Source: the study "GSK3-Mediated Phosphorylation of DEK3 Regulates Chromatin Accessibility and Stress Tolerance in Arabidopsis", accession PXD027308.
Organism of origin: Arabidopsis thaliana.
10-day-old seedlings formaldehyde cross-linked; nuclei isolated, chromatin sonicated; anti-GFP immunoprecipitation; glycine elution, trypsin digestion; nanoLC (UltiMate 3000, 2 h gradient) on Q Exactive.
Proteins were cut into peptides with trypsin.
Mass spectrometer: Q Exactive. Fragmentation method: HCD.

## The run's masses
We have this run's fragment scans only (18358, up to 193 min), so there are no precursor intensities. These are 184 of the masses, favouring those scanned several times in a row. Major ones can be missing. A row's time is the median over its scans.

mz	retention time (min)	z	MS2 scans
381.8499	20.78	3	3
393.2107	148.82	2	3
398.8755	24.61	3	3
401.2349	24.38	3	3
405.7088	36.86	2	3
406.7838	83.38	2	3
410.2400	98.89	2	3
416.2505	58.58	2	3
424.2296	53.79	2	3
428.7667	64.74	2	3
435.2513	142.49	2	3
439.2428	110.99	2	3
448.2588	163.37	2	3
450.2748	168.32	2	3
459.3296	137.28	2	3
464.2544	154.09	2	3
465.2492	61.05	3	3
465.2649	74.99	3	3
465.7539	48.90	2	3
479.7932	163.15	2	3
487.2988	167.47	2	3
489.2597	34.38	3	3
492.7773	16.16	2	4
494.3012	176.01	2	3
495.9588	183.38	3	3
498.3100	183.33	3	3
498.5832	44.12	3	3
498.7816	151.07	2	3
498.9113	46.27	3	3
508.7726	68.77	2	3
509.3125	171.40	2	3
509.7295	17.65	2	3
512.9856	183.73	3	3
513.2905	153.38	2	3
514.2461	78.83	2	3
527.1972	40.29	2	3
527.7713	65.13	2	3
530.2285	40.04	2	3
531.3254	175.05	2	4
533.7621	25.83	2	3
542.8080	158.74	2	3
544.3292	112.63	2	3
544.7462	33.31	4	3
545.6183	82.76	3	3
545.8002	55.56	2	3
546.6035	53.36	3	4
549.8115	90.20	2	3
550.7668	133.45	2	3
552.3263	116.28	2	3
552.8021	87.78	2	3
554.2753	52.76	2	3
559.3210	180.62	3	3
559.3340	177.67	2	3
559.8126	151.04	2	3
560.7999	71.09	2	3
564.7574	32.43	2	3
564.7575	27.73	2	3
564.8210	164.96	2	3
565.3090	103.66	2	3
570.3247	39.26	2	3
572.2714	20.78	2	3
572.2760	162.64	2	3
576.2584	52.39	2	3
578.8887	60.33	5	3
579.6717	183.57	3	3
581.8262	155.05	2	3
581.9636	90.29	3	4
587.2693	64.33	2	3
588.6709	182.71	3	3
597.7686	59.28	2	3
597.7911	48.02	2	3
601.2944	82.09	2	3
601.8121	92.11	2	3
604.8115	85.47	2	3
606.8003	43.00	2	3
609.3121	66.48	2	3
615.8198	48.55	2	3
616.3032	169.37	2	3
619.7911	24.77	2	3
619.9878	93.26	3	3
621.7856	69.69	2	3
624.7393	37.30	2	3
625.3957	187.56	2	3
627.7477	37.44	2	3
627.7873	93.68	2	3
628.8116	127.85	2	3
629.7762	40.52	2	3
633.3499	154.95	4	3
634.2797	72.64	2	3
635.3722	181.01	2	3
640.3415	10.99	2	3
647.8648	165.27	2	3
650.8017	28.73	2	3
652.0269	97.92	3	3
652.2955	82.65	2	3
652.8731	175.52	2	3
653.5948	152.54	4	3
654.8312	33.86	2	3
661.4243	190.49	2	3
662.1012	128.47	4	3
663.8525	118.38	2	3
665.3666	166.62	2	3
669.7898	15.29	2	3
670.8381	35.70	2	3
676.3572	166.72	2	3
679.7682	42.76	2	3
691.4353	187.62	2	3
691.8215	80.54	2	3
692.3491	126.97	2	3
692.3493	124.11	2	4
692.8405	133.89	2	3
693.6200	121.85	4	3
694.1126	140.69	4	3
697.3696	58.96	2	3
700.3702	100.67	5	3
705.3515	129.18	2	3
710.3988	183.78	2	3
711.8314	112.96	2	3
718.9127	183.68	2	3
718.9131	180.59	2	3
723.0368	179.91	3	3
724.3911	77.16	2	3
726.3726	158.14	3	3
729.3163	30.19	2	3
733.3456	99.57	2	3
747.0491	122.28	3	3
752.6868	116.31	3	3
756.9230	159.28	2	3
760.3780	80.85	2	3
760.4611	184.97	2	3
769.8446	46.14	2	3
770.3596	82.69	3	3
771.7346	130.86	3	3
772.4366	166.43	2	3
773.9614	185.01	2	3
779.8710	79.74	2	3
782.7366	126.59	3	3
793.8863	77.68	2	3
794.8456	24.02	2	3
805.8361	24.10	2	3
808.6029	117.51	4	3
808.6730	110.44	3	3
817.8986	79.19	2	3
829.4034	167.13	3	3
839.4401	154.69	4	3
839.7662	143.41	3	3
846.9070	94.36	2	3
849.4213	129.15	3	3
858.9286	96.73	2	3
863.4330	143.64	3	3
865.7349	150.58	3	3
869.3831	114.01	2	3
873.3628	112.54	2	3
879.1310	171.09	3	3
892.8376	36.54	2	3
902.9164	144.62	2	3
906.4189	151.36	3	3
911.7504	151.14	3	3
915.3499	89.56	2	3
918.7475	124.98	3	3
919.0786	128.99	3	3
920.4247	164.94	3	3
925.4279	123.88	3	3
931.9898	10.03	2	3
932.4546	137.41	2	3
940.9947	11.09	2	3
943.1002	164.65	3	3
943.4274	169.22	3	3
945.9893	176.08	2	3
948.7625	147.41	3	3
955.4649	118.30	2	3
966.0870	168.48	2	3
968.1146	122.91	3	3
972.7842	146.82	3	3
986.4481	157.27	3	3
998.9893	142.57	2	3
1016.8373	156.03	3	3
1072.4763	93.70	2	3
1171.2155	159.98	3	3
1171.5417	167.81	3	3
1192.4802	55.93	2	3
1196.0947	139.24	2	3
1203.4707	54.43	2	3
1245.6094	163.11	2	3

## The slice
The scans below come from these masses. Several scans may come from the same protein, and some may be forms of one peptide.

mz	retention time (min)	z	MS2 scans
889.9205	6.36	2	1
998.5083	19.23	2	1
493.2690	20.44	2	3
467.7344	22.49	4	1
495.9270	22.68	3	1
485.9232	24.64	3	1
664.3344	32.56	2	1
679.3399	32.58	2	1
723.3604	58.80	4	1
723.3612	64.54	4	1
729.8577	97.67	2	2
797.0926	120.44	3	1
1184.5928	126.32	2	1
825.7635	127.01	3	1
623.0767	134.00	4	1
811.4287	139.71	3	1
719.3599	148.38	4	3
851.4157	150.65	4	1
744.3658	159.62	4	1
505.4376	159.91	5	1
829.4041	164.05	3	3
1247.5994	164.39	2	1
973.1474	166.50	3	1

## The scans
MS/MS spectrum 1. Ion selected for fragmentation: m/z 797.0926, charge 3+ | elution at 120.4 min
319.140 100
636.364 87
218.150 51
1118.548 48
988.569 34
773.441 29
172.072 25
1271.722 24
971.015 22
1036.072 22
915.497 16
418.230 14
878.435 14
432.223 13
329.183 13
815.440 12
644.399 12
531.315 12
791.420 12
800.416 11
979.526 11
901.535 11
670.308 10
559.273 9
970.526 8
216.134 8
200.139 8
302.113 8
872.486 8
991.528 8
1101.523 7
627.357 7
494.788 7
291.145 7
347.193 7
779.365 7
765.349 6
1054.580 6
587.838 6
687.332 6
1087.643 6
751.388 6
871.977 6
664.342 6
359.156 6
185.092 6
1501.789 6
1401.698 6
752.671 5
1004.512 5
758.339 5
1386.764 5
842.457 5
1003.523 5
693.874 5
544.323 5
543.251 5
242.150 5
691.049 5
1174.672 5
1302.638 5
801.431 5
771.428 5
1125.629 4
ID: NGFIQSLKDDPSVSKEILAEAK (0.99)
Fragment assignments:
ion	m/z
b2	172.072
internal PS	185.092
y2-H2O	200.139
internal SK	216.134
y2	218.150
internal IQ	242.150
a3	291.145
b3-NH3	302.113
b3	319.140
y3-H2O	329.183
y3	347.193
internal KDD	359.156
y4	418.230
b4	432.223
y9²⁺	494.788
y5	531.315
y10²⁺	544.323
y11²⁺	587.838
y12-H2O²⁺	627.357
y12²⁺	636.364
y6	644.399
y19³⁺	691.049
y13²⁺	693.874
y14²⁺	751.388
y7	773.441
prec-NH3³⁺	791.420
y15²⁺	815.440
y16²⁺	871.977
y16²⁺ isotope	872.486
y8	901.535
y17²⁺	915.497
y18-H2O²⁺	970.526
y18-NH3²⁺	971.015
y18²⁺	979.526
y9	988.569
b9	1003.523
y19²⁺	1036.072
y10	1087.643
b10-NH3	1101.523
b10	1118.548
y11	1174.672
y12	1271.722
b12	1302.638
b13	1401.698
y14	1501.789

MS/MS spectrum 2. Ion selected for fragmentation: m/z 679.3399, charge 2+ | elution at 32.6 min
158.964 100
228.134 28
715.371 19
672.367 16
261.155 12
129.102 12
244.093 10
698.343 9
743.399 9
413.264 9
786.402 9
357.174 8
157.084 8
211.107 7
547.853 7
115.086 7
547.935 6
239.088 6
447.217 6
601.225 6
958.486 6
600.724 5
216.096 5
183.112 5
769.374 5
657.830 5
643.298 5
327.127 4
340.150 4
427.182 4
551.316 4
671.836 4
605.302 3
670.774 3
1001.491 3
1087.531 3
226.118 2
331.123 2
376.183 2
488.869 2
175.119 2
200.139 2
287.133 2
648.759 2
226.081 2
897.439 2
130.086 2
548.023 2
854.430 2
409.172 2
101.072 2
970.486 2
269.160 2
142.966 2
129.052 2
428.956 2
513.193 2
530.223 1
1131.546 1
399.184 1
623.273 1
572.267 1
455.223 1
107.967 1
ID: LNESQAPK[Carbamyl]ADNK (0.90)
Fragment assignments:
ion	m/z
immonium Q	101.072
y1-H2O	129.102
y1-NH3	130.086
a2	200.139
b2-NH3	211.107
b2	228.134
y2	261.155
internal SQA	287.133
internal NES	331.123
b3-NH3	340.150
b3	357.174
y3	376.183
b4-NH3	427.182
y4	447.217
internal PK[Carbamyl]AD	455.223
b5	572.267
b6	643.298
y6-NH3	698.343
y6	715.371
y7-NH3	769.374
y7	786.402
y8-NH3	897.439
y9	1001.491

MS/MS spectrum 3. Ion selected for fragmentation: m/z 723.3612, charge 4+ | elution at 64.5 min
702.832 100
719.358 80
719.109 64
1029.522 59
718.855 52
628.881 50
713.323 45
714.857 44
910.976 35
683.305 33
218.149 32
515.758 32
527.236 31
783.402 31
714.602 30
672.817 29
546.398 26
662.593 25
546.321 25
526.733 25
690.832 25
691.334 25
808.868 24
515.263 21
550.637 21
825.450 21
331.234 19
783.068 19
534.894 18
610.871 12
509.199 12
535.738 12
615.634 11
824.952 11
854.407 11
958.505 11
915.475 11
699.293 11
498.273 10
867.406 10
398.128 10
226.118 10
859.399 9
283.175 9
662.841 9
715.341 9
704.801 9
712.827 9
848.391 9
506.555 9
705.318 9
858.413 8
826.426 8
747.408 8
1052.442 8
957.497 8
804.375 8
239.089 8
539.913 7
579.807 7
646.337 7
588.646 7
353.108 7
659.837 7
ID: EDGNKPGKEDGN[Deamidated]GVHVVKPGDTVNDIAK (0.75) or something else (0.25)
Fragment assignments:
ion	m/z
y2	218.149
internal KPG	283.175
y3	331.234
b4-H2O	398.128
y14³⁺	498.273
y10²⁺	515.263
b10-H2O²⁺	526.733
b10-H2O²⁺ isotope	527.236
b10²⁺	535.738
y17³⁺	588.646
prec-H2O⁴⁺	718.855
prec-NH3⁴⁺	719.109
prec-NH3⁴⁺ isotope	719.358
y23³⁺	783.068
y23³⁺ isotope	783.402
b16-H2O²⁺	808.868
y16²⁺	824.952
y16²⁺ isotope	825.450
y8-NH3	858.413
b17²⁺	867.406
y18²⁺	910.976
y10	1029.522

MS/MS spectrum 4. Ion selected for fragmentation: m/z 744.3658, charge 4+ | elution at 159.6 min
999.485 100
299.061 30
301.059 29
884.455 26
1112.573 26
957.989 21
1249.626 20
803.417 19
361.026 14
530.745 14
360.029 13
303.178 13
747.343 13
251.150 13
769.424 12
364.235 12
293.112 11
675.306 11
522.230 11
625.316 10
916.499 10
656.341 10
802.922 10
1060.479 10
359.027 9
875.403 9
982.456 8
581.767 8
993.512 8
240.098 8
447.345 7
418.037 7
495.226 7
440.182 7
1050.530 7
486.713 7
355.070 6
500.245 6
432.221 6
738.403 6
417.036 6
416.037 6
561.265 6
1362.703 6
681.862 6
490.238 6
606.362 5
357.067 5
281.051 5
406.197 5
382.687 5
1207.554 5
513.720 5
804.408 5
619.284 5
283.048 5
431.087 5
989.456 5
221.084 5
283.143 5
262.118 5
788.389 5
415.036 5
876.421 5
ID: FNK[Succinyl]EQQNAFYEILHLPNLNEEQR (0.85) or something else (0.15)
Fragment assignments:
ion	m/z
internal LH	251.150
b2	262.118
internal YE	293.112
y2	303.178
internal ILH	364.235
internal YEI	406.197
y3	432.221
internal FYE	440.182
b7-NH3²⁺	486.713
b3	490.238
b7²⁺	495.226
y8²⁺	500.245
b8-NH3²⁺	522.230
b8²⁺	530.745
y4	561.265
b4	619.284
y10²⁺	625.316
y5	675.306
y11²⁺	681.862
y12²⁺	738.403
b5	747.343
y6	788.389
y13²⁺	802.922
y13²⁺ isotope	803.417
b6	875.403
y14²⁺	884.455
y15²⁺	957.989
y8-NH3	982.456
y16²⁺	993.512
y8	999.485
y17²⁺	1050.530
b8	1060.479
y9	1112.573
b9	1207.554
y10	1249.626
y11	1362.703

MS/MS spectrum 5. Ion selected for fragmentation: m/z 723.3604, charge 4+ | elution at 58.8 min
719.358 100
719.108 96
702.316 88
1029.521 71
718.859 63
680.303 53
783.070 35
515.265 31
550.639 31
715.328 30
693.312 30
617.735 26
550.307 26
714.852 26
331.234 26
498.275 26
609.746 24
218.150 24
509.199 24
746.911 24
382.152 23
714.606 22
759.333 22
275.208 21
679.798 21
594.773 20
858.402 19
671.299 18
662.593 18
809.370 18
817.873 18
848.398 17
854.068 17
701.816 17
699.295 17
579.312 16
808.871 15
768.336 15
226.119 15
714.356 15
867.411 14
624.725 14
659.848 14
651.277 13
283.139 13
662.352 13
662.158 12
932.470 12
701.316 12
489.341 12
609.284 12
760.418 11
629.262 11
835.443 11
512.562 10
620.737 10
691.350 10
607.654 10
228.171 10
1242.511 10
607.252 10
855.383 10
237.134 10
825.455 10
ID: EDGNKPGKEDGN[Deamidated]GVHVVKPGDTVNDIAK (0.45) or EDGN[Deamidated]KPGKEDGNGVHVVKPGDTVNDIAK (0.40) or something else (0.15)
The peaks do not settle the modification site.
Fragment assignments (top candidate):
ion	m/z
y2	218.150
internal VK	228.171
internal VH	237.134
y3	331.234
y14³⁺	498.275
b15³⁺	512.562
y10²⁺	515.265
y16³⁺	550.307
y16³⁺ isotope	550.639
y11²⁺	579.312
y18³⁺	607.654
b7-H2O	680.303
prec-H2O⁴⁺	718.859
prec-NH3⁴⁺	719.108
prec-NH3⁴⁺ isotope	719.358
y14²⁺	746.911
b15-H2O²⁺	759.333
y7	760.418
b15²⁺	768.336
y23³⁺	783.070
b16-H2O²⁺	808.871
b16-H2O²⁺ isotope	809.370
b16²⁺	817.873
b25³⁺	854.068
b17-H2O²⁺	858.402
b17²⁺	867.411
y9	932.470
y10	1029.521

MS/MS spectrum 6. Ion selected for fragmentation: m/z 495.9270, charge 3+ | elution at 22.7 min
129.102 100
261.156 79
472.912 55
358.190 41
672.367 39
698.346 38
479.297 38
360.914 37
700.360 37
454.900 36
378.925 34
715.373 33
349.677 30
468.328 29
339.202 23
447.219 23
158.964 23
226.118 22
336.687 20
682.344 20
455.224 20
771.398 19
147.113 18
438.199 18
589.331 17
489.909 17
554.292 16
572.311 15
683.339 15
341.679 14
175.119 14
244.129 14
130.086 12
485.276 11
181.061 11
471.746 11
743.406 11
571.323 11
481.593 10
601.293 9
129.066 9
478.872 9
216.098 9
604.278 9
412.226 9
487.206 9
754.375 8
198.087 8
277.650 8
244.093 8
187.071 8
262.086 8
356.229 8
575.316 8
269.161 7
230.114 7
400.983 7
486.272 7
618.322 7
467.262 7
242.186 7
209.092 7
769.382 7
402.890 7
Compared with scan 2, the neutral mass is about 128.09 Da heavier. Shared peaks include that scan's y2, y4 and y6. Shifted by that mass: that scan's b2 to 356.229 (b3 here), b3 to 485.276 (b4 here), b5 to 700.360 (b6 here), b6 to 771.398 (b7 here).
ID: KLNESQAPK[Carbamyl]ADNK (0.90)
Fragment assignments:
ion	m/z
y1-H2O	129.102
y1-NH3	130.086
y1	147.113
internal AD	187.071
internal SQ-H2O	198.087
internal SQ	216.098
b2	242.186
internal NE	244.093
y2-NH3	244.129
y2	261.156
internal PK[Carbamyl]	269.161
b5-H2O²⁺	277.650
b3-NH3	339.202
b6-H2O²⁺	341.679
y6-NH3²⁺	349.677
b3	356.229
y6²⁺	358.190
y4	447.219
internal PK[Carbamyl]AD	455.224
b4-H2O	467.262
b4	485.276
b5-H2O	554.292
y5-NH3	601.293
y5	618.322
a6	672.367
b6-NH3	683.339
y6-NH3	698.346
b6	700.360
y6	715.373
a7	743.406
b7-NH3	754.375
y7-NH3	769.382
b7	771.398

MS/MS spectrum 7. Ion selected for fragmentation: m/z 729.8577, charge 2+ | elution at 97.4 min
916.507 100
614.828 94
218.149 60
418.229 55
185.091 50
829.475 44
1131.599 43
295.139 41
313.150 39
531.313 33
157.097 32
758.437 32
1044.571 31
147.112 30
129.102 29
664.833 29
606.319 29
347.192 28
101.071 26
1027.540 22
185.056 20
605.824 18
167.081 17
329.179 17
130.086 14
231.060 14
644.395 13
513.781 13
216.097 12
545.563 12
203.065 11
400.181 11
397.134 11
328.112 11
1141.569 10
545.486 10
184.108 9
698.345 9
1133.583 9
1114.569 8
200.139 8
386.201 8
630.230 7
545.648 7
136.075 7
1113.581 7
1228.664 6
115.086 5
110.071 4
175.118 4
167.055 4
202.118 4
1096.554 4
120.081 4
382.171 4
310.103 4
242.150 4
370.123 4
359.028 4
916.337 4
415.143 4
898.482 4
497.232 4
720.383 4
ID: DDPSQSANLLAEAK (0.99)
Fragment assignments:
ion	m/z
immonium Q	101.071
y1-H2O	129.102
y1-NH3	130.086
y1	147.112
internal PS-CO	157.097
internal PS-H2O	167.081
internal PS	185.091
y2-H2O	200.139
a2	203.065
internal SQ	216.097
y2	218.149
b2	231.060
internal PSQ-H2O	295.139
b3-H2O	310.103
internal PSQ	313.150
b3	328.112
y3-H2O	329.179
y3	347.192
internal SANL	386.201
b4-H2O	397.134
internal PSQS	400.181
b4	415.143
y4	418.229
y10-H2O²⁺	513.781
y5	531.313
y12-H2O²⁺	605.824
y12-NH3²⁺	606.319
y12²⁺	614.828
b6	630.230
y6	644.395
y7	758.437
y8	829.475
y9	916.507
y10-NH3	1027.540
y10	1044.571
y11-H2O	1113.581
y11-NH3	1114.569
y11	1131.599

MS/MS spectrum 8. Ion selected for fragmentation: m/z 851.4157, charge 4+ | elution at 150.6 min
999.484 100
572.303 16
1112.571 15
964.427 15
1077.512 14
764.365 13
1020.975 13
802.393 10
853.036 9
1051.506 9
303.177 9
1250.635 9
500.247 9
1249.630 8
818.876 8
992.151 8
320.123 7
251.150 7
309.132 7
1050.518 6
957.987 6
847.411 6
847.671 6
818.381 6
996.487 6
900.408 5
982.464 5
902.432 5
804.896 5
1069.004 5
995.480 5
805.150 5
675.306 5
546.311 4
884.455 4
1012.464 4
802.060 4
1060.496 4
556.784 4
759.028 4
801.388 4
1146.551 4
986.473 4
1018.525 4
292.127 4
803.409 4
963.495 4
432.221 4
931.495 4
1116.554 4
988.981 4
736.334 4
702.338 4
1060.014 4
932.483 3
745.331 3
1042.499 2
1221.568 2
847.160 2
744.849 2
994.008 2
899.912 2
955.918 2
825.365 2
ID: unknown

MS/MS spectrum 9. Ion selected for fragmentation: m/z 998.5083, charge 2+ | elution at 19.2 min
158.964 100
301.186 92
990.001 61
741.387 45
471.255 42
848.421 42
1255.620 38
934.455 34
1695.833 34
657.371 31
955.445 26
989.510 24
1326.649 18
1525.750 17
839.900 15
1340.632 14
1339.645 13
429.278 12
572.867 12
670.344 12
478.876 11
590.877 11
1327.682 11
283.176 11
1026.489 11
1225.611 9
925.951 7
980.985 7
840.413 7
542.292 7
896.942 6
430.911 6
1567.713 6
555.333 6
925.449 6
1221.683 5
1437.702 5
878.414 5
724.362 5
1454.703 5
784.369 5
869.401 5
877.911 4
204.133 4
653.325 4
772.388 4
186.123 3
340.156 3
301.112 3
ID: KLNDAQAPKEEDNNKPGK (0.99)
Fragment assignments:
ion	m/z
y2-H2O	186.123
y2	204.133
y3-H2O	283.176
internal NDA	301.112
y3	301.186
y4	429.278
b4	471.255
b5	542.292
b6-NH3	653.325
y6	657.371
b6	670.344
b7-NH3	724.362
b7	741.387
y7	772.388
b14²⁺	784.369
b15-NH3²⁺	839.900
b15²⁺	848.421
y16-NH3²⁺	869.401
y16²⁺	877.911
y16²⁺ isotope	878.414
b16²⁺	896.942
b17²⁺	925.449
y17-NH3²⁺	925.951
y17²⁺	934.455
prec-H2O²⁺	989.510
prec-NH3²⁺	990.001
y11	1255.620
y12	1326.649
b12	1339.645
y13-NH3	1437.702
y13	1454.703
y14	1525.750
b14	1567.713
b15	1695.833

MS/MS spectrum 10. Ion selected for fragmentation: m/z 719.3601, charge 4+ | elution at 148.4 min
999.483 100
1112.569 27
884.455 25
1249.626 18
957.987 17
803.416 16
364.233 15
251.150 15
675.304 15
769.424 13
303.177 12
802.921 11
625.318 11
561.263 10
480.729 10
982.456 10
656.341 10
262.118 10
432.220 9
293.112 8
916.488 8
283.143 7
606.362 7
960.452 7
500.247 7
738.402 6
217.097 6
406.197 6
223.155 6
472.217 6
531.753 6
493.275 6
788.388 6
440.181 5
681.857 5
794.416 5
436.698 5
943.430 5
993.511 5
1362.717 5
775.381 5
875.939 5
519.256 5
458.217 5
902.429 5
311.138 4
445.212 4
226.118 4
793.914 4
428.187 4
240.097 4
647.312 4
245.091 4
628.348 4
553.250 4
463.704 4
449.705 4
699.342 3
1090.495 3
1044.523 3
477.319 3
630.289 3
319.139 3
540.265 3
Compared with scan 4, this peptide measures about 100.02 Da lighter. The peaks in common include scan 4's y10²⁺, y11, y11²⁺, y12²⁺, y13²⁺, y14²⁺, y15²⁺ and y16²⁺. Moved by the same mass, divided by the ion's charge: scan 4's b4 to 519.256, b5 to 647.312, b7²⁺ to 445.212, b8 to 960.452, b8²⁺ to 480.729.
ID: FNKEQQNAFYEILHLPNLNEEQR (0.99)
Fragment assignments:
ion	m/z
internal LH-CO	223.155
b2-NH3	245.091
internal LH	251.150
b2	262.118
internal FY-CO	283.143
internal YE	293.112
y2	303.177
internal FY	311.138
internal ILH	364.233
internal YEI	406.197
y3	432.220
b7-NH3²⁺	436.698
internal FYE	440.181
b7²⁺	445.212
b8-NH3²⁺	472.217
internal ILHL	477.319
b8²⁺	480.729
internal EILH	493.275
y8²⁺	500.247
b4	519.256
y4	561.263
y10²⁺	625.318
b5-NH3	630.289
b5	647.312
y5	675.304
y11²⁺	681.857
y12²⁺	738.402
y6	788.388
y13-H2O²⁺	793.914
y13-NH3²⁺	794.416
y13²⁺	802.921
y13²⁺ isotope	803.416
y14-NH3²⁺	875.939
y14²⁺	884.455
y7	902.429
b8-NH3	943.430
y15²⁺	957.987
b8	960.452
y8-NH3	982.456
y16²⁺	993.511
y8	999.483
b9-NH3	1090.495
y9	1112.569
y10	1249.626
y11	1362.717

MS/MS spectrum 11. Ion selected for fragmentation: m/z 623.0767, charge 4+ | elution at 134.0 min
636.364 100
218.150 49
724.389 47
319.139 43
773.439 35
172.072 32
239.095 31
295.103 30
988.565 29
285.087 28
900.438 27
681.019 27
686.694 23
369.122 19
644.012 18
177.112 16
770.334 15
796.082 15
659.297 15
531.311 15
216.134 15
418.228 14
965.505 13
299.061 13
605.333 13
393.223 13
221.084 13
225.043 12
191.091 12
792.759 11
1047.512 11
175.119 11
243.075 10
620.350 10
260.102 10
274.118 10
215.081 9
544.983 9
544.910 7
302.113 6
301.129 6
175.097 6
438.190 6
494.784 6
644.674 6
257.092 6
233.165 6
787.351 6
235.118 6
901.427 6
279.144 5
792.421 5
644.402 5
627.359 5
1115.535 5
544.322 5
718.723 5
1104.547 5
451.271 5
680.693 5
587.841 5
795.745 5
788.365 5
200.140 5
Relative to scan 1, the neutral mass is about 100.02 Da heavier. Recurring here: that scan's y5, y6, y7, y9, y9²⁺, y10²⁺, y11²⁺ and y12²⁺. Shifted by that mass, divided by the ion's charge: scan 1's y17²⁺ to 965.505, y19³⁺ to 724.389.
ID: NGFIQSLK[Succinyl]DDPSVSKEILAEAK (0.80) or something else (0.20)
Fragment assignments:
ion	m/z
b2	172.072
y2-H2O	200.140
internal SK	216.134
y2	218.150
b3-H2O	301.129
b3-NH3	302.113
b3	319.139
y4	418.228
y8²⁺	451.271
y9²⁺	494.784
y5	531.311
y10²⁺	544.322
y11²⁺	587.841
y12²⁺	636.364
y17³⁺	644.012
y6	644.402
y18³⁺	686.694
y19³⁺	724.389
y7	773.439
y21³⁺	792.421
y21³⁺ isotope	792.759
y17²⁺	965.505
y9	988.565

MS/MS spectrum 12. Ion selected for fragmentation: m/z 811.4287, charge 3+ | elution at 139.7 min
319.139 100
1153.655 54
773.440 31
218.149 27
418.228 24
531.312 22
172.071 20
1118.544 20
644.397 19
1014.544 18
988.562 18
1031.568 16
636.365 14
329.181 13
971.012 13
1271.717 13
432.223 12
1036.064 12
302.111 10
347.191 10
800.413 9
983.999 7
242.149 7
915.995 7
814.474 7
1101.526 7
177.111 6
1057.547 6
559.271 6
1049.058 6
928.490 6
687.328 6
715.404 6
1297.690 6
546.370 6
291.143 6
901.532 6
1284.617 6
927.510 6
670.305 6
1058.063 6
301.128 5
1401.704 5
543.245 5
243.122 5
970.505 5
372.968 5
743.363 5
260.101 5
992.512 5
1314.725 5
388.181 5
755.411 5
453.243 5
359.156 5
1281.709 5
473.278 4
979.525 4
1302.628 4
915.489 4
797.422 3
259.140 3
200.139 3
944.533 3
Relative to scan 1, the neutral mass is about 43.01 Da heavier. Shared peaks include scan 1's b12, b13, y2, y3, y4, y5, y6 and y7. Shifted by that mass: that scan's y8 to 944.533, y9 to 1031.568, y12 to 1314.725.
ID: NGFIQSLKDDPSVSK[Carbamyl]EILAEAK (0.90)
Fragment assignments:
ion	m/z
b2	172.071
y2-H2O	200.139
y2	218.149
internal IQ	242.149
internal SK[Carbamyl]	259.140
a3	291.143
b3-H2O	301.128
b3-NH3	302.111
b3	319.139
y3-H2O	329.181
y3	347.191
internal KDD	359.156
internal SK[Carbamyl]E	388.181
y4	418.228
b4	432.223
y5	531.312
y6	644.397
b7-NH3	743.363
y7	773.440
y8-NH3	927.510
y17-NH3²⁺	928.490
y8	944.533
y18-NH3²⁺	992.512
y9-NH3	1014.544
y9	1031.568
y19-NH3²⁺	1049.058
b10-NH3	1101.526
b10	1118.544
b12-H2O	1284.617
y12-NH3	1297.690
b12	1302.628
y12	1314.725
b13	1401.704

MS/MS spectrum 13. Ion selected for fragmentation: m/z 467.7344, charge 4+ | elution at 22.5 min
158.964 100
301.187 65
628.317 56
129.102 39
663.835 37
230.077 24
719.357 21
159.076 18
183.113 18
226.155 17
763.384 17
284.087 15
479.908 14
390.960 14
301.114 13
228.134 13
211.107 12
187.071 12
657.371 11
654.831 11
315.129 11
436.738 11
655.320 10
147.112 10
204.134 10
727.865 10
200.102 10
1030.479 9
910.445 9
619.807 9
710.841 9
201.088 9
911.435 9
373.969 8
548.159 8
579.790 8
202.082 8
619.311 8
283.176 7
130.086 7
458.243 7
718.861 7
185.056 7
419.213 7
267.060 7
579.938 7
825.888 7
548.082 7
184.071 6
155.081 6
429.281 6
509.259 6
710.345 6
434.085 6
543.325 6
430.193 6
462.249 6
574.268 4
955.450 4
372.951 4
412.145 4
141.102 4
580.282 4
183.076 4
Compared with scan 9, this peptide measures about 128.09 Da lighter. The peaks in common include that scan's y2, y3, y4 and y6.
ID: LNDAQAPKEEDNNKPGK (0.99)
Fragment assignments:
ion	m/z
y1-H2O	129.102
y1-NH3	130.086
y1	147.112
internal PG	155.081
internal DA-CO	159.076
internal DA	187.071
internal AQ	200.102
internal ND-CO	202.082
y2	204.134
b2-NH3	211.107
internal PK	226.155
b2	228.134
internal ND	230.077
y3-H2O	283.176
internal NDA	301.114
y3	301.187
internal DAQ	315.129
y11³⁺	419.213
y4	429.281
y14³⁺	509.259
y5	543.325
y10²⁺	579.790
y11-H2O²⁺	619.311
y11-NH3²⁺	619.807
y11²⁺	628.317
y12-H2O²⁺	654.831
y12-NH3²⁺	655.320
y6	657.371
y12²⁺	663.835
b7	710.345
y13-H2O²⁺	718.861
y13-NH3²⁺	719.357
y13²⁺	727.865
y14²⁺	763.384
y9	1030.479

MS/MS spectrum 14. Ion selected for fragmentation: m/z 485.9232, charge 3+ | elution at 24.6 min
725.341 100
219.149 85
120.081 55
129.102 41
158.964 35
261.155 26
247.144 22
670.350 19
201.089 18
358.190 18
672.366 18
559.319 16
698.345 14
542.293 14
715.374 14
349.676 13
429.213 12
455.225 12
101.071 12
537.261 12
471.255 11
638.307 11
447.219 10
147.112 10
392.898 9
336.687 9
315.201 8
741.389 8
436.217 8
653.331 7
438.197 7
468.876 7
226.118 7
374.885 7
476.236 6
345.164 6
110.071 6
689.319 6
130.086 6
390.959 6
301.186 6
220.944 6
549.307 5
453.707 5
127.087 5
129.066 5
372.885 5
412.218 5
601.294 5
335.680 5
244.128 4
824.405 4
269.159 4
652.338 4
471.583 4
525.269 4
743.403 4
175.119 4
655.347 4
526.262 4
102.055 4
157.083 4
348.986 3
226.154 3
ID: KLNDAQAPK[Carbamyl]ADNK (0.90)
Fragment assignments:
ion	m/z
immonium Q	101.071
y1-H2O	129.102
y1-NH3	130.086
y1	147.112
y2-NH3	244.128
y2	261.155
b6²⁺	335.680
y6-NH3²⁺	349.676
y6²⁺	358.190
y4-H2O	429.213
y4	447.219
internal PK[Carbamyl]AD	455.225
b4	471.255
b5-NH3	525.269
b5	542.293
y5-NH3	601.294
b6-H2O	652.338
b6-NH3	653.331
b6	670.350
y6-NH3	698.345
y6	715.374
b7	741.389

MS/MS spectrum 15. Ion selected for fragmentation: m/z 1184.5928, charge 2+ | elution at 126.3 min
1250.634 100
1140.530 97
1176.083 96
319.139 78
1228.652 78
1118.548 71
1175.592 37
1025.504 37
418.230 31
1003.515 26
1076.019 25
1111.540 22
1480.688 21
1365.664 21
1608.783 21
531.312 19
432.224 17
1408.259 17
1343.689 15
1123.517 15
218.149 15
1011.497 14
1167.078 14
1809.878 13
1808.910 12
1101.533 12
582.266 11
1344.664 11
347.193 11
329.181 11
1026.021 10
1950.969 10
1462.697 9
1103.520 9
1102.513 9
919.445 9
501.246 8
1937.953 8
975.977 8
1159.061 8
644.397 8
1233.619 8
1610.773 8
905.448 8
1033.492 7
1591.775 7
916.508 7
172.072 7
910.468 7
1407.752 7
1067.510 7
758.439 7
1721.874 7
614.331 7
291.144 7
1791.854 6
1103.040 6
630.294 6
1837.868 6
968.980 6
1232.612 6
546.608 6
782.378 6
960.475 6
Relative to scan 7, this peptide measures about 909.47 Da heavier. Shared peaks include that scan's y2, y3, y4, y5, y6, y7 and y9. Shifted by that mass: scan 7's b2 to 1140.530 (b10 here).
ID: NGFIQSLKDDPSQSANLLAEAK + a sodium ion in place of a proton (+21.982 Da) (site open) (0.90)
Fragment assignments:
ion	m/z
b2	172.072
y2	218.149
a3	291.144
b3	319.139
y3-H2O	329.181
y3	347.193
y4	418.230
b4	432.224
y5	531.312
b6-NH3	630.294
y6	644.397
y7	758.439
y9	916.508
b17²⁺	919.445
y18-NH3²⁺	960.475
y18²⁺	968.980
b18²⁺	975.977
b19²⁺	1011.497
b9	1025.504
b20-NH3²⁺	1067.510
b20²⁺	1076.019
b21²⁺	1111.540
b10	1140.530
prec-H2O²⁺	1175.592
prec-NH3²⁺	1176.083
y12	1228.652
y13	1343.689
y14	1480.688
y15	1608.783
y16	1721.874
y17	1808.910
a17	1809.878
b17	1837.868
b18	1950.969

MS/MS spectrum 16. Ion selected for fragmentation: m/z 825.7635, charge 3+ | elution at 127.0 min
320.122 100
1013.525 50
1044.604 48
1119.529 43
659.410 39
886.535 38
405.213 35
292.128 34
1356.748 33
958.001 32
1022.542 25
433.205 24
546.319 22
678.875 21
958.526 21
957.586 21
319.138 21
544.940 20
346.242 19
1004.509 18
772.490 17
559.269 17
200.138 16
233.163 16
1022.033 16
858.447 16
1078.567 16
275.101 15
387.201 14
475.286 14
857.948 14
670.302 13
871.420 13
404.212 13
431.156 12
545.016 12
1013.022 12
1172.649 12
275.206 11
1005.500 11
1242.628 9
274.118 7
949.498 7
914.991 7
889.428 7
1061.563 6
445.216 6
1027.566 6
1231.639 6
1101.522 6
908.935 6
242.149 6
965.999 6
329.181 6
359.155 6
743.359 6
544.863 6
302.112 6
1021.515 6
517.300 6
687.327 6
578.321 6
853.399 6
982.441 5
ID: N[Deamidated]GFIQSLKDDPSQSANLLAEAKK (0.98)
Fragment assignments:
ion	m/z
internal AK	200.138
internal IQ	242.149
y2	275.206
a3	292.128
b3-H2O	302.112
b3	320.122
internal IQS	329.181
y3	346.242
internal KDD	359.155
a4	405.213
b4	433.205
y4	475.286
y5	546.319
y11-NH3²⁺	578.321
y6	659.410
y13²⁺	678.875
b7-H2O	743.359
y7	772.490
y16²⁺	857.948
y16²⁺ isotope	858.447
y8	886.535
b17²⁺	908.935
y18-NH3²⁺	949.498
y9	957.586
y18²⁺	958.001
b9	1004.509
y19-H2O²⁺	1013.022
y19-NH3²⁺	1013.525
y19²⁺	1022.033
y19²⁺ isotope	1022.542
y10-NH3	1027.566
y10	1044.604
y20²⁺	1078.567
b10-H2O	1101.522
b10	1119.529
y11	1172.649
y13	1356.748

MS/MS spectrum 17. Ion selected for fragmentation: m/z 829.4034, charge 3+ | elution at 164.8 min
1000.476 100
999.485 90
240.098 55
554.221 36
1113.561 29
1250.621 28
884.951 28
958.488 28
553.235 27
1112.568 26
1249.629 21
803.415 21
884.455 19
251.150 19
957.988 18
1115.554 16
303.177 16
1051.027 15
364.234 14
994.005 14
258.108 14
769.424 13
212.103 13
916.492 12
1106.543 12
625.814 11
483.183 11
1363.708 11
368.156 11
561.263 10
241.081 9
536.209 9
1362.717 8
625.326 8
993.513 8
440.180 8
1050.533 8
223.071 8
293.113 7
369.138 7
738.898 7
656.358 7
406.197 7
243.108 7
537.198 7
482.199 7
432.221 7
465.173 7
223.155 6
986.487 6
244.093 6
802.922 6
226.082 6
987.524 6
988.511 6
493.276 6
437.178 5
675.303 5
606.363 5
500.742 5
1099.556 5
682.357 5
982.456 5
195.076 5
Compared with scan 10, the neutral mass is about 388.22 Da lighter. The peaks in common include scan 10's y2, y3, y4 and y5.
ID: EQQNAFYEILHLPN[Deamidated]LNEEQR (0.75) or something else (0.25)
Fragment assignments:
ion	m/z
internal LH-CO	223.155
internal NE-H2O	226.082
b2-H2O	240.098
b2-NH3	241.081
internal QN	243.108
internal NE	244.093
internal LH	251.150
b2	258.108
internal YE	293.113
y2	303.177
internal ILH	364.234
b3-H2O	368.156
b3-NH3	369.138
internal YEI	406.197
y3	432.221
b4-H2O	482.199
b4-NH3	483.183
y8²⁺	500.742
b5-H2O	553.235
b5-NH3	554.221
y4	561.263
y10²⁺	625.814
y5	675.303
y11²⁺	682.357
y12²⁺	738.898
y13²⁺	803.415
y14²⁺	884.951
y15²⁺	958.488
y8-H2O	982.456
y16²⁺	994.005
y8	1000.476
y17²⁺	1051.027
y18-NH3²⁺	1106.543
y9	1113.561
y10	1250.621
y11	1363.708

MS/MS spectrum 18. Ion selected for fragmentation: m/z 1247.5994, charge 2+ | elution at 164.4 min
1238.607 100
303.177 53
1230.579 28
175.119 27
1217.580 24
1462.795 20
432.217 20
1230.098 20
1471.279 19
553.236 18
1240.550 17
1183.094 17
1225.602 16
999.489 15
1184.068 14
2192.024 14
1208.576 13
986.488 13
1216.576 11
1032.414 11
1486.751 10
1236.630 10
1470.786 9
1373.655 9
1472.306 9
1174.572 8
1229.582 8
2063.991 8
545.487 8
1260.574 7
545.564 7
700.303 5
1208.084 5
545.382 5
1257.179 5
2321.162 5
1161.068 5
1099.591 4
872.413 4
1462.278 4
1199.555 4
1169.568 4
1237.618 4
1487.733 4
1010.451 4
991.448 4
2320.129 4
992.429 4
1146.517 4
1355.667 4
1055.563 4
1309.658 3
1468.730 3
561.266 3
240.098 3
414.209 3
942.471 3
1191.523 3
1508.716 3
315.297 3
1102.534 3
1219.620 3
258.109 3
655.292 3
ID: EQQNAFYEILHLPNLTEEQR and a sodium ion in place of a proton (+21.982 Da), position not fixed by the fragments (0.90)
Fragment assignments:
ion	m/z
y1	175.119
b2-H2O	240.098
b2	258.109
y2	303.177
y3-H2O	414.209
y3	432.217
b5-H2O	553.236
y4	561.266
b6-H2O	700.303
y7-NH3	872.413
y8	986.488
b8	1032.414
y9	1099.591
y19-NH3²⁺	1174.572
y19²⁺	1183.094
y10-NH3	1219.620
y10	1236.630
prec-H2O²⁺	1238.607
b10-H2O	1240.550
y12	1462.795
b12	1508.716
b18	2192.024
b19	2320.129

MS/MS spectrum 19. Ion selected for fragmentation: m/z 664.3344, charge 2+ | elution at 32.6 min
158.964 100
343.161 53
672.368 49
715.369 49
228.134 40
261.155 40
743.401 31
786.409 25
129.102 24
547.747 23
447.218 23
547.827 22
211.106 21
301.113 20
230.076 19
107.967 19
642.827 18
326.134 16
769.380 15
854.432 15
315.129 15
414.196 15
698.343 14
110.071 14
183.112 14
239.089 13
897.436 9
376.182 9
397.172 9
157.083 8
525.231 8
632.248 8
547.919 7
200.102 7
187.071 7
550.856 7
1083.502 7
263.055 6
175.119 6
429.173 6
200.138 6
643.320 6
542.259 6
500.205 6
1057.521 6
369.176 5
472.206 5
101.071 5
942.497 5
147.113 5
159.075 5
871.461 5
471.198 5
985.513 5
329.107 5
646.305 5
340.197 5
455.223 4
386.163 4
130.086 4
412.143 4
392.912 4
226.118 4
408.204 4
Compared with scan 14, the neutral mass is about 128.09 Da lighter. Shared peaks include that scan's y1, y2, y4 and y6. Shifted by that mass: scan 14's b4 to 343.161 (b3 here), b5 to 414.196 (b4 here), b6 to 542.259 (b5 here).
ID: LNDAQAPK[Carbamyl]ADNK (0.90)
Fragment assignments:
ion	m/z
immonium Q	101.071
y1-H2O	129.102
y1-NH3	130.086
y1	147.113
internal DA-CO	159.075
internal DA	187.071
internal AQ	200.102
a2	200.138
b2-NH3	211.106
b2	228.134
internal ND	230.076
y2	261.155
internal NDA	301.113
internal DAQ	315.129
b3-NH3	326.134
internal APK[Carbamyl]	340.197
b3	343.161
y3	376.182
internal DAQA	386.163
b4-NH3	397.172
b4	414.196
internal NDAQ	429.173
y4	447.218
internal PK[Carbamyl]AD	455.223
b5-NH3	525.231
b5	542.259
y6-NH3	698.343
y6	715.369
y7-NH3	769.380
y7	786.409
y8-NH3	897.436
y9	985.513
y10-NH3	1083.502

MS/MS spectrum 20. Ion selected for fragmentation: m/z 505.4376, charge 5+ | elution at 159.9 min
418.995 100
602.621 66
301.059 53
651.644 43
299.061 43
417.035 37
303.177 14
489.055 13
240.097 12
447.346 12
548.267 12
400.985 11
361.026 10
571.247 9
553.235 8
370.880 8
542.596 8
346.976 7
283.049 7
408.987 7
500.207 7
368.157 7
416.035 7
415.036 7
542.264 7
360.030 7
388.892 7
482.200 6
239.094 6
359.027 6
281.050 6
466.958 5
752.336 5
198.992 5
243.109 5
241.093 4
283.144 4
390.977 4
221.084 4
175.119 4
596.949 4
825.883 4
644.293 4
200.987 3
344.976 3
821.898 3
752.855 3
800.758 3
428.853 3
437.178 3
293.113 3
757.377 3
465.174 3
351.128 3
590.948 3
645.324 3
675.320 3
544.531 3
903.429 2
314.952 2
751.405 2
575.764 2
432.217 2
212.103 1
ID: EQQNAFYEILHLPNLNEEQR plus a calcium ion in place of two protons (+37.947 Da), site not determined (0.90)
Fragment assignments:
ion	m/z
y1	175.119
b2-H2O	240.097
y2	303.177
b3-H2O	368.157
y3	432.217
b4-H2O	482.200
b4	500.207
y13³⁺	548.267
b5-H2O	553.235
b5	571.247
y9²⁺	575.764
y14³⁺	602.621
y10²⁺	644.293
y15³⁺	651.644
y16³⁺	675.320
y12²⁺	757.377
y13²⁺	821.898
y14²⁺	903.429

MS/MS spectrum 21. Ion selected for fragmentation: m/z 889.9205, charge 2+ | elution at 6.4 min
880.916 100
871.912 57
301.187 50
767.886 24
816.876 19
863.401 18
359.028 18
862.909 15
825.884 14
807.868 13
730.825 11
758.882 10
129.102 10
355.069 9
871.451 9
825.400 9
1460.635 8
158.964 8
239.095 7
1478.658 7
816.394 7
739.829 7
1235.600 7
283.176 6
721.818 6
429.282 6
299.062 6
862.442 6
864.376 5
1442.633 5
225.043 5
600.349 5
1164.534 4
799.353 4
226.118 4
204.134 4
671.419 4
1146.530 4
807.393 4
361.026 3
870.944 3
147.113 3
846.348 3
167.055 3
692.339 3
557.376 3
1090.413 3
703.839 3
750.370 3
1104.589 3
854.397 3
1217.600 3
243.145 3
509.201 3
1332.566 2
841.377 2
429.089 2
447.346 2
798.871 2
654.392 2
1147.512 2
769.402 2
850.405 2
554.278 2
ID: EDGNKPGKEDNKKPGK + a calcium ion in place of two protons (+37.947 Da) (site open) (0.90)
Fragment assignments:
ion	m/z
y1-H2O	129.102
y1	147.113
y2	204.134
internal NK	243.145
y3-H2O	283.176
y3	301.187
y4	429.282
y5	557.376
y6-NH3	654.392
y6	671.419
b13-H2O²⁺	730.825
b13²⁺	739.829
y14-H2O²⁺	758.882
y14²⁺	767.886
b15-H2O²⁺	807.868
y15-H2O²⁺	816.394
y15²⁺	825.400
prec-H2O²⁺	880.916
b10-H2O	1090.413
y11-H2O	1217.600
y11	1235.600
b13-H2O	1460.635
b13	1478.658

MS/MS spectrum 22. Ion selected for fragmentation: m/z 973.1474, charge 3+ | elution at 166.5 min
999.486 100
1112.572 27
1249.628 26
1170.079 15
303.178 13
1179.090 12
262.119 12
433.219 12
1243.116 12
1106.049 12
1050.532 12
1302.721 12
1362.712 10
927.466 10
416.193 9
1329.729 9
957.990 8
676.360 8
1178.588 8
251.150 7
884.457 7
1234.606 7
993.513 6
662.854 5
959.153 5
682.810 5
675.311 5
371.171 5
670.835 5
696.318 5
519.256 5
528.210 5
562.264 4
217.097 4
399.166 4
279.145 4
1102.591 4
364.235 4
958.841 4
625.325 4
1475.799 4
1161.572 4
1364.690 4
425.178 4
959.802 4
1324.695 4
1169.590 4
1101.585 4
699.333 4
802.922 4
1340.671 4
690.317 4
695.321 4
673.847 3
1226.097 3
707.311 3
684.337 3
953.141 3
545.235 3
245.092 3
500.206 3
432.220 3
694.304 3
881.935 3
Against scan 10, this peptide measures about 43.01 Da heavier. The peaks in common include scan 10's y8, y9, y10, y11, y13²⁺, y14²⁺, y15²⁺ and y16²⁺. Shifted by that mass: scan 10's b4 to 562.264, b5 to 690.317.
ID: FNK[Carbamyl]EQQNAFYEILHLPNLNEEQR (0.90)
Fragment assignments:
ion	m/z
b2-NH3	245.092
internal LH	251.150
b2	262.119
y2	303.178
internal ILH	364.235
internal QQN	371.171
b3-NH3	416.193
y3	432.220
b3	433.219
b4-NH3	545.235
b4	562.264
y5	675.311
b5	690.317
y13²⁺	802.922
y14²⁺	884.457
y15²⁺	957.990
y16²⁺	993.513
y8	999.486
y17²⁺	1050.532
y18-NH3²⁺	1106.049
y9	1112.572
y19-H2O²⁺	1169.590
b19-H2O²⁺	1170.079
y19²⁺	1178.588
b19²⁺	1179.090
b20-H2O²⁺	1234.606
y20²⁺	1243.116
y10	1249.628
y11	1362.712
y12	1475.799

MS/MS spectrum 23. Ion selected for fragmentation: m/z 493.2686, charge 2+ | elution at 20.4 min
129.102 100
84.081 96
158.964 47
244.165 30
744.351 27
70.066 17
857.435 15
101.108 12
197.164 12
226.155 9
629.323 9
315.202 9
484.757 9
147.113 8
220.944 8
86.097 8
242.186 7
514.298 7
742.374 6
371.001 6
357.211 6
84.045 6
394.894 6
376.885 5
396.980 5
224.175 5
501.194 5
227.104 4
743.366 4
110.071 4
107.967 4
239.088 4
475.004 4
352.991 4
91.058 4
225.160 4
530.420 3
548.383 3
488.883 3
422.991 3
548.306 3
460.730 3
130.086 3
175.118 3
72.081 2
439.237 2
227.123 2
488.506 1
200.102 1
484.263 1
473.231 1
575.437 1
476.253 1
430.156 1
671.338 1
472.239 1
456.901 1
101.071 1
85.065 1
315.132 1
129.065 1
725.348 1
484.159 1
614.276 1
ID: KLN[Deamidated]DAQAPK (0.99)
Fragment assignments:
ion	m/z
immonium P	70.066
immonium Q-NH3	84.045
immonium K-NH3	84.081
immonium L/I	86.097
immonium Q	101.071
a1	101.108
y1-H2O	129.102
y1-NH3	130.086
y1	147.113
b2-H2O	224.175
b2-NH3	225.160
y2-H2O	226.155
b2	242.186
y2	244.165
internal DAQ	315.132
y3	315.202
b3	357.211
internal N[Deamidated]DAQ	430.156
b4	472.239
prec-H2O²⁺	484.263
prec-NH3²⁺	484.757
y5	514.298
y6	629.323
b6	671.338
b7-NH3	725.348
b7	742.374
y7	744.351
y8	857.435

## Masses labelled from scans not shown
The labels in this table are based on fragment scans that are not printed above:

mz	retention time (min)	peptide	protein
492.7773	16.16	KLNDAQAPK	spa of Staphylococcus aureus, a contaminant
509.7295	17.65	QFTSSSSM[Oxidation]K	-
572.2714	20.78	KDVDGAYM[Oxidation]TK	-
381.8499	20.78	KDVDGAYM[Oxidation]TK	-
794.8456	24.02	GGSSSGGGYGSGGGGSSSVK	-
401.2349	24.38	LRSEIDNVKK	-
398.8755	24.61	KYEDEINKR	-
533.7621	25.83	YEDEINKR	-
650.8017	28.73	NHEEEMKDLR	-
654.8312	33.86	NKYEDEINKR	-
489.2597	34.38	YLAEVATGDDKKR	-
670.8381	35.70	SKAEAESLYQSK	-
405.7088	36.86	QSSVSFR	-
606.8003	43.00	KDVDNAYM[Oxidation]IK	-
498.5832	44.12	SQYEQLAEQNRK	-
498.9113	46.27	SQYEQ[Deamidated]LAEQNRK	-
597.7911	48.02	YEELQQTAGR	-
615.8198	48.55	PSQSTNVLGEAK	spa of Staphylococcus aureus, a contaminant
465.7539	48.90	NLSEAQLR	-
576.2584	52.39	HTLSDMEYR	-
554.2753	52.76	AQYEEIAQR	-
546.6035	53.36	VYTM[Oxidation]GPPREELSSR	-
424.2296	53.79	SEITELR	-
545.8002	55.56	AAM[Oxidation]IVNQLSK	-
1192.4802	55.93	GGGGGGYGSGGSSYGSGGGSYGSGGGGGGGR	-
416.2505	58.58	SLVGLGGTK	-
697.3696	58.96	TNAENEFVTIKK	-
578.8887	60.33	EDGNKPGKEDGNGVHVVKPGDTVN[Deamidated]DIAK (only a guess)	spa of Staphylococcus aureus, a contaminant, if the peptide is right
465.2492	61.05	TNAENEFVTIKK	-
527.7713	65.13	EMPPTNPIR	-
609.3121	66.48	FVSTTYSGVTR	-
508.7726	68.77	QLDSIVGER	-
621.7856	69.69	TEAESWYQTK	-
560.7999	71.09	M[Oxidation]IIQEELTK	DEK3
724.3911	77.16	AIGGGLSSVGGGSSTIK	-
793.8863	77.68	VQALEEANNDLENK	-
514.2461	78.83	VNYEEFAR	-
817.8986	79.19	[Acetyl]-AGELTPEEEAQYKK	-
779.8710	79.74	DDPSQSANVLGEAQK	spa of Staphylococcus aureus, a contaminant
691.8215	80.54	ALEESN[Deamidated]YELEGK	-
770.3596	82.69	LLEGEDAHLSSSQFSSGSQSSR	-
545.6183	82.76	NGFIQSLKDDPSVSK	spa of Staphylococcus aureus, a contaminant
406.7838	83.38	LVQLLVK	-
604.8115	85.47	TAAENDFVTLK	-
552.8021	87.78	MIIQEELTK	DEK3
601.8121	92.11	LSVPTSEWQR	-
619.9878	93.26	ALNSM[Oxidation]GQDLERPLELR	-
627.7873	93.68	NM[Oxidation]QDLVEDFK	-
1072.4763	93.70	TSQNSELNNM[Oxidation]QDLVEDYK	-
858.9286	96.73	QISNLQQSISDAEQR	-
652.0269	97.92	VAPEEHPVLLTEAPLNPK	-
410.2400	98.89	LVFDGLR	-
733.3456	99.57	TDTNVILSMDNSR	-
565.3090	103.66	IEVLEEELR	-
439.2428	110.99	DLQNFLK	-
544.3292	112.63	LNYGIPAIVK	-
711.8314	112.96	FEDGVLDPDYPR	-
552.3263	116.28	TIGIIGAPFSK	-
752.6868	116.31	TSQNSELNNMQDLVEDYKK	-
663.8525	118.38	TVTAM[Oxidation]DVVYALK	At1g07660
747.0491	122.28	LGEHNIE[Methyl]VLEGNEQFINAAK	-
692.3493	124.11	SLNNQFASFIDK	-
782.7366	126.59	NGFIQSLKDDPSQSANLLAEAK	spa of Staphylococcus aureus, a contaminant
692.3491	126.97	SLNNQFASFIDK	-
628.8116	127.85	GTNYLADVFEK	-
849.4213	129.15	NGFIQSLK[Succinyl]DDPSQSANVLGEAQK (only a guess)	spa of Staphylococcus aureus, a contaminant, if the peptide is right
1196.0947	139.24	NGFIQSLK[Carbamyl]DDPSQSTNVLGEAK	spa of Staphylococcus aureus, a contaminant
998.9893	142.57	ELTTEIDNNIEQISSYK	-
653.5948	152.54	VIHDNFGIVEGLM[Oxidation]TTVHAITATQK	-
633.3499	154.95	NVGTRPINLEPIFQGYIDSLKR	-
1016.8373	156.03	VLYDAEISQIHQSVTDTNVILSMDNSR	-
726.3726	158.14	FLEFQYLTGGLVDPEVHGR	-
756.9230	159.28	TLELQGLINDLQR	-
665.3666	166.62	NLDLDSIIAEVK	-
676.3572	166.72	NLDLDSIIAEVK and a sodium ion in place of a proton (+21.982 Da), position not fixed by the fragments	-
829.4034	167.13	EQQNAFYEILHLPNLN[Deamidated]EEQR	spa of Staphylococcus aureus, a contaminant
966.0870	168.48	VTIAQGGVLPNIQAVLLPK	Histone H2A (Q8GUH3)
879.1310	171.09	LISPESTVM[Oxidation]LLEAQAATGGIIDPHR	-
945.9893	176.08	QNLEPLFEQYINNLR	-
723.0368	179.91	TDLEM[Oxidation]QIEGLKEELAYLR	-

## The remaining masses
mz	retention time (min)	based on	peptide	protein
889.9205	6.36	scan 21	EDGNKPGKEDNKKPGK with a calcium ion in place of two protons (+37.947 Da); the site is not settled	spa of Staphylococcus aureus, a contaminant
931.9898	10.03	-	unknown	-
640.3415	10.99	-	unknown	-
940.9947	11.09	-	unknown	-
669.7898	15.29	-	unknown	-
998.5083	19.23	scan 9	KLNDAQAPKEEDNNKPGK	spa of Staphylococcus aureus, a contaminant
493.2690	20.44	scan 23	KLN[Deamidated]DAQAPK	spa of Staphylococcus aureus, a contaminant
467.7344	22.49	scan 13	LNDAQAPKEEDNNKPGK	spa of Staphylococcus aureus, a contaminant
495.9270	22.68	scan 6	KLNESQAPK[Carbamyl]ADNK	spa of Staphylococcus aureus, a contaminant
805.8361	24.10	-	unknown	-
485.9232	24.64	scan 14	KLNDAQAPK[Carbamyl]ADNK	spa of Staphylococcus aureus, a contaminant
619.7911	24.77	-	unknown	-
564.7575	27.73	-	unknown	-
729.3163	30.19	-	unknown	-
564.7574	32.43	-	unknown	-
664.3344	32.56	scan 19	LNDAQAPK[Carbamyl]ADNK	spa of Staphylococcus aureus, a contaminant
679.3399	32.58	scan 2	LNESQAPK[Carbamyl]ADNK	spa of Staphylococcus aureus, a contaminant
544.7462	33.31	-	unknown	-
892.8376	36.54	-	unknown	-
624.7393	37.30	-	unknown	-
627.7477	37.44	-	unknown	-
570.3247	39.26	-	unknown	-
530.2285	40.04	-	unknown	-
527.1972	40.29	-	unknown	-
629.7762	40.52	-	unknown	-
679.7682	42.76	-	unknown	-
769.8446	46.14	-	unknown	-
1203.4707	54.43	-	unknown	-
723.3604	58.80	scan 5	EDGNKPGKEDGN[Deamidated]GVHVVKPGDTVNDIAK (site uncertain)	spa of Staphylococcus aureus, a contaminant
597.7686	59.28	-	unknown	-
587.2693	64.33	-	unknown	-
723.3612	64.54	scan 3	EDGNKPGKEDGN[Deamidated]GVHVVKPGDTVNDIAK (uncertain)	spa of Staphylococcus aureus, a contaminant, if the peptide is right
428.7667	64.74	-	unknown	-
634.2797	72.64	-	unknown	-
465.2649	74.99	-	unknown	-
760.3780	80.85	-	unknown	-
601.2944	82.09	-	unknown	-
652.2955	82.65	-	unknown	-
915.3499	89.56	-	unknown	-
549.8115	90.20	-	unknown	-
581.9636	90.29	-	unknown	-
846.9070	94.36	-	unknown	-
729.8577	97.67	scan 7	DDPSQSANLLAEAK	spa of Staphylococcus aureus, a contaminant
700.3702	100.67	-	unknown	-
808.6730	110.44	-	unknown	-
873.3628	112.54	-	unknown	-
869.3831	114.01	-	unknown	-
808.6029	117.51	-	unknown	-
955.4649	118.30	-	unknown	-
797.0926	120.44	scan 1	NGFIQSLKDDPSVSKEILAEAK	spa of Staphylococcus aureus, a contaminant
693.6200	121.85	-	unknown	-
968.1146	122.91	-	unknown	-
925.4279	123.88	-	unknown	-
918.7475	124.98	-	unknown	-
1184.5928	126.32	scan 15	NGFIQSLKDDPSQSANLLAEAK with a sodium ion in place of a proton (+21.982 Da); the site is not settled	spa of Staphylococcus aureus, a contaminant
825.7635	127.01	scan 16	N[Deamidated]GFIQSLKDDPSQSANLLAEAKK	spa of Staphylococcus aureus, a contaminant
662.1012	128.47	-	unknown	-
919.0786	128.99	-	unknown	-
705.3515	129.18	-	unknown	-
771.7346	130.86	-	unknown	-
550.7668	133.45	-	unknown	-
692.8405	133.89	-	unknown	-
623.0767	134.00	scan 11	NGFIQSLK[Succinyl]DDPSVSKEILAEAK (uncertain)	spa of Staphylococcus aureus, a contaminant, if the peptide is right
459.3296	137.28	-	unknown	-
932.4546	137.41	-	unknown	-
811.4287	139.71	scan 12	NGFIQSLKDDPSVSK[Carbamyl]EILAEAK	spa of Staphylococcus aureus, a contaminant
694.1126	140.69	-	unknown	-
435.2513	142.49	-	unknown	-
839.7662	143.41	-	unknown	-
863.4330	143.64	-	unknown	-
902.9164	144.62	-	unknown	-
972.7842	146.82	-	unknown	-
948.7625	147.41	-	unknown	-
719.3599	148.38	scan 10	FNKEQQNAFYEILHLPNLNEEQR	spa of Staphylococcus aureus, a contaminant
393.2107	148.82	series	probably a PEG-type polymer or detergent, one of a series with steps of C2H4O	-
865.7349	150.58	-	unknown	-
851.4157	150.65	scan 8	unknown	-
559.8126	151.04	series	probably a PEG-type polymer or detergent, one of a series with steps of C2H4O	-
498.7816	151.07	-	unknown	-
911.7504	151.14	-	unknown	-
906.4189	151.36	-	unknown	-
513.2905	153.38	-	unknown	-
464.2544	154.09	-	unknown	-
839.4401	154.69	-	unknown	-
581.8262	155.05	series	probably a PEG-type polymer or detergent, one of a series with steps of C2H4O	-
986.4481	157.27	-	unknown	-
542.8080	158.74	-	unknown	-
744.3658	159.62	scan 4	FNK[Succinyl]EQQNAFYEILHLPNLNEEQR	spa of Staphylococcus aureus, a contaminant
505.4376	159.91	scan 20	EQQNAFYEILHLPNLNEEQR and a calcium ion in place of two protons (+37.947 Da), position not fixed by the fragments	spa of Staphylococcus aureus, a contaminant
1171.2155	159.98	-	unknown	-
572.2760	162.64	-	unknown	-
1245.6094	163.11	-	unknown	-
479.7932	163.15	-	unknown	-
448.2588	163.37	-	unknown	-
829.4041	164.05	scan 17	EQQNAFYEILHLPN[Deamidated]LNEEQR (uncertain)	spa of Staphylococcus aureus, a contaminant, if the peptide is right
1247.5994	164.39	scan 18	EQQNAFYEILHLPNLTEEQR, carrying a sodium ion in place of a proton (+21.982 Da) at an undetermined site	spa of Staphylococcus aureus, a contaminant
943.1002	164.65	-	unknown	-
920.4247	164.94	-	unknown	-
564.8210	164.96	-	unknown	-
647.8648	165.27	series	probably a PEG-type polymer or detergent, one of a series with steps of C2H4O	-
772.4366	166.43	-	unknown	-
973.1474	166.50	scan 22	FNK[Carbamyl]EQQNAFYEILHLPNLNEEQR	spa of Staphylococcus aureus, a contaminant
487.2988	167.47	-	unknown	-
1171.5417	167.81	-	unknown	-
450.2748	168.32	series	probably a PEG-type polymer or detergent, one of a series with steps of C2H4O	-
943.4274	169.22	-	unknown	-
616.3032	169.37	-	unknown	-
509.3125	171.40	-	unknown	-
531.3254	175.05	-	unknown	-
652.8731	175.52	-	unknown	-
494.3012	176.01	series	probably a PEG-type polymer or detergent, one of a series with steps of C2H4O	-
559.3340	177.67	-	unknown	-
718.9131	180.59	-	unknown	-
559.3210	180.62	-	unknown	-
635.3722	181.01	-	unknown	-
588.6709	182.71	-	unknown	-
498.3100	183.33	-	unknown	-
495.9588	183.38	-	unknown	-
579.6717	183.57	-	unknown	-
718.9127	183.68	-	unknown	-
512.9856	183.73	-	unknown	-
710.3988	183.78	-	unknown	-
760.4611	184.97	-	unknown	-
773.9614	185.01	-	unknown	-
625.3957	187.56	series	probably a PEG-type polymer or detergent, one of a series with steps of C2H4O	-
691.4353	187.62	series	probably a PEG-type polymer or detergent, one of a series with steps of C2H4O	-
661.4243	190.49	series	probably a PEG-type polymer or detergent, one of a series with steps of C2H4O	-

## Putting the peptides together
- Scans 1, 2, 4, 5, 6, 7, 9, 10, 12, 13, 14, 15, 16, 18, 19, 20, 21, 22 and 23: 16 peptides of Immunoglobulin G-binding protein A (spa, P38507, Staphylococcus aureus), a common contaminant. These scans cover residues 181-238, 261-273, 277-336, 345-360 and 401-428 of its 508 residues. Scans 3, 11 and 17 may belong here too.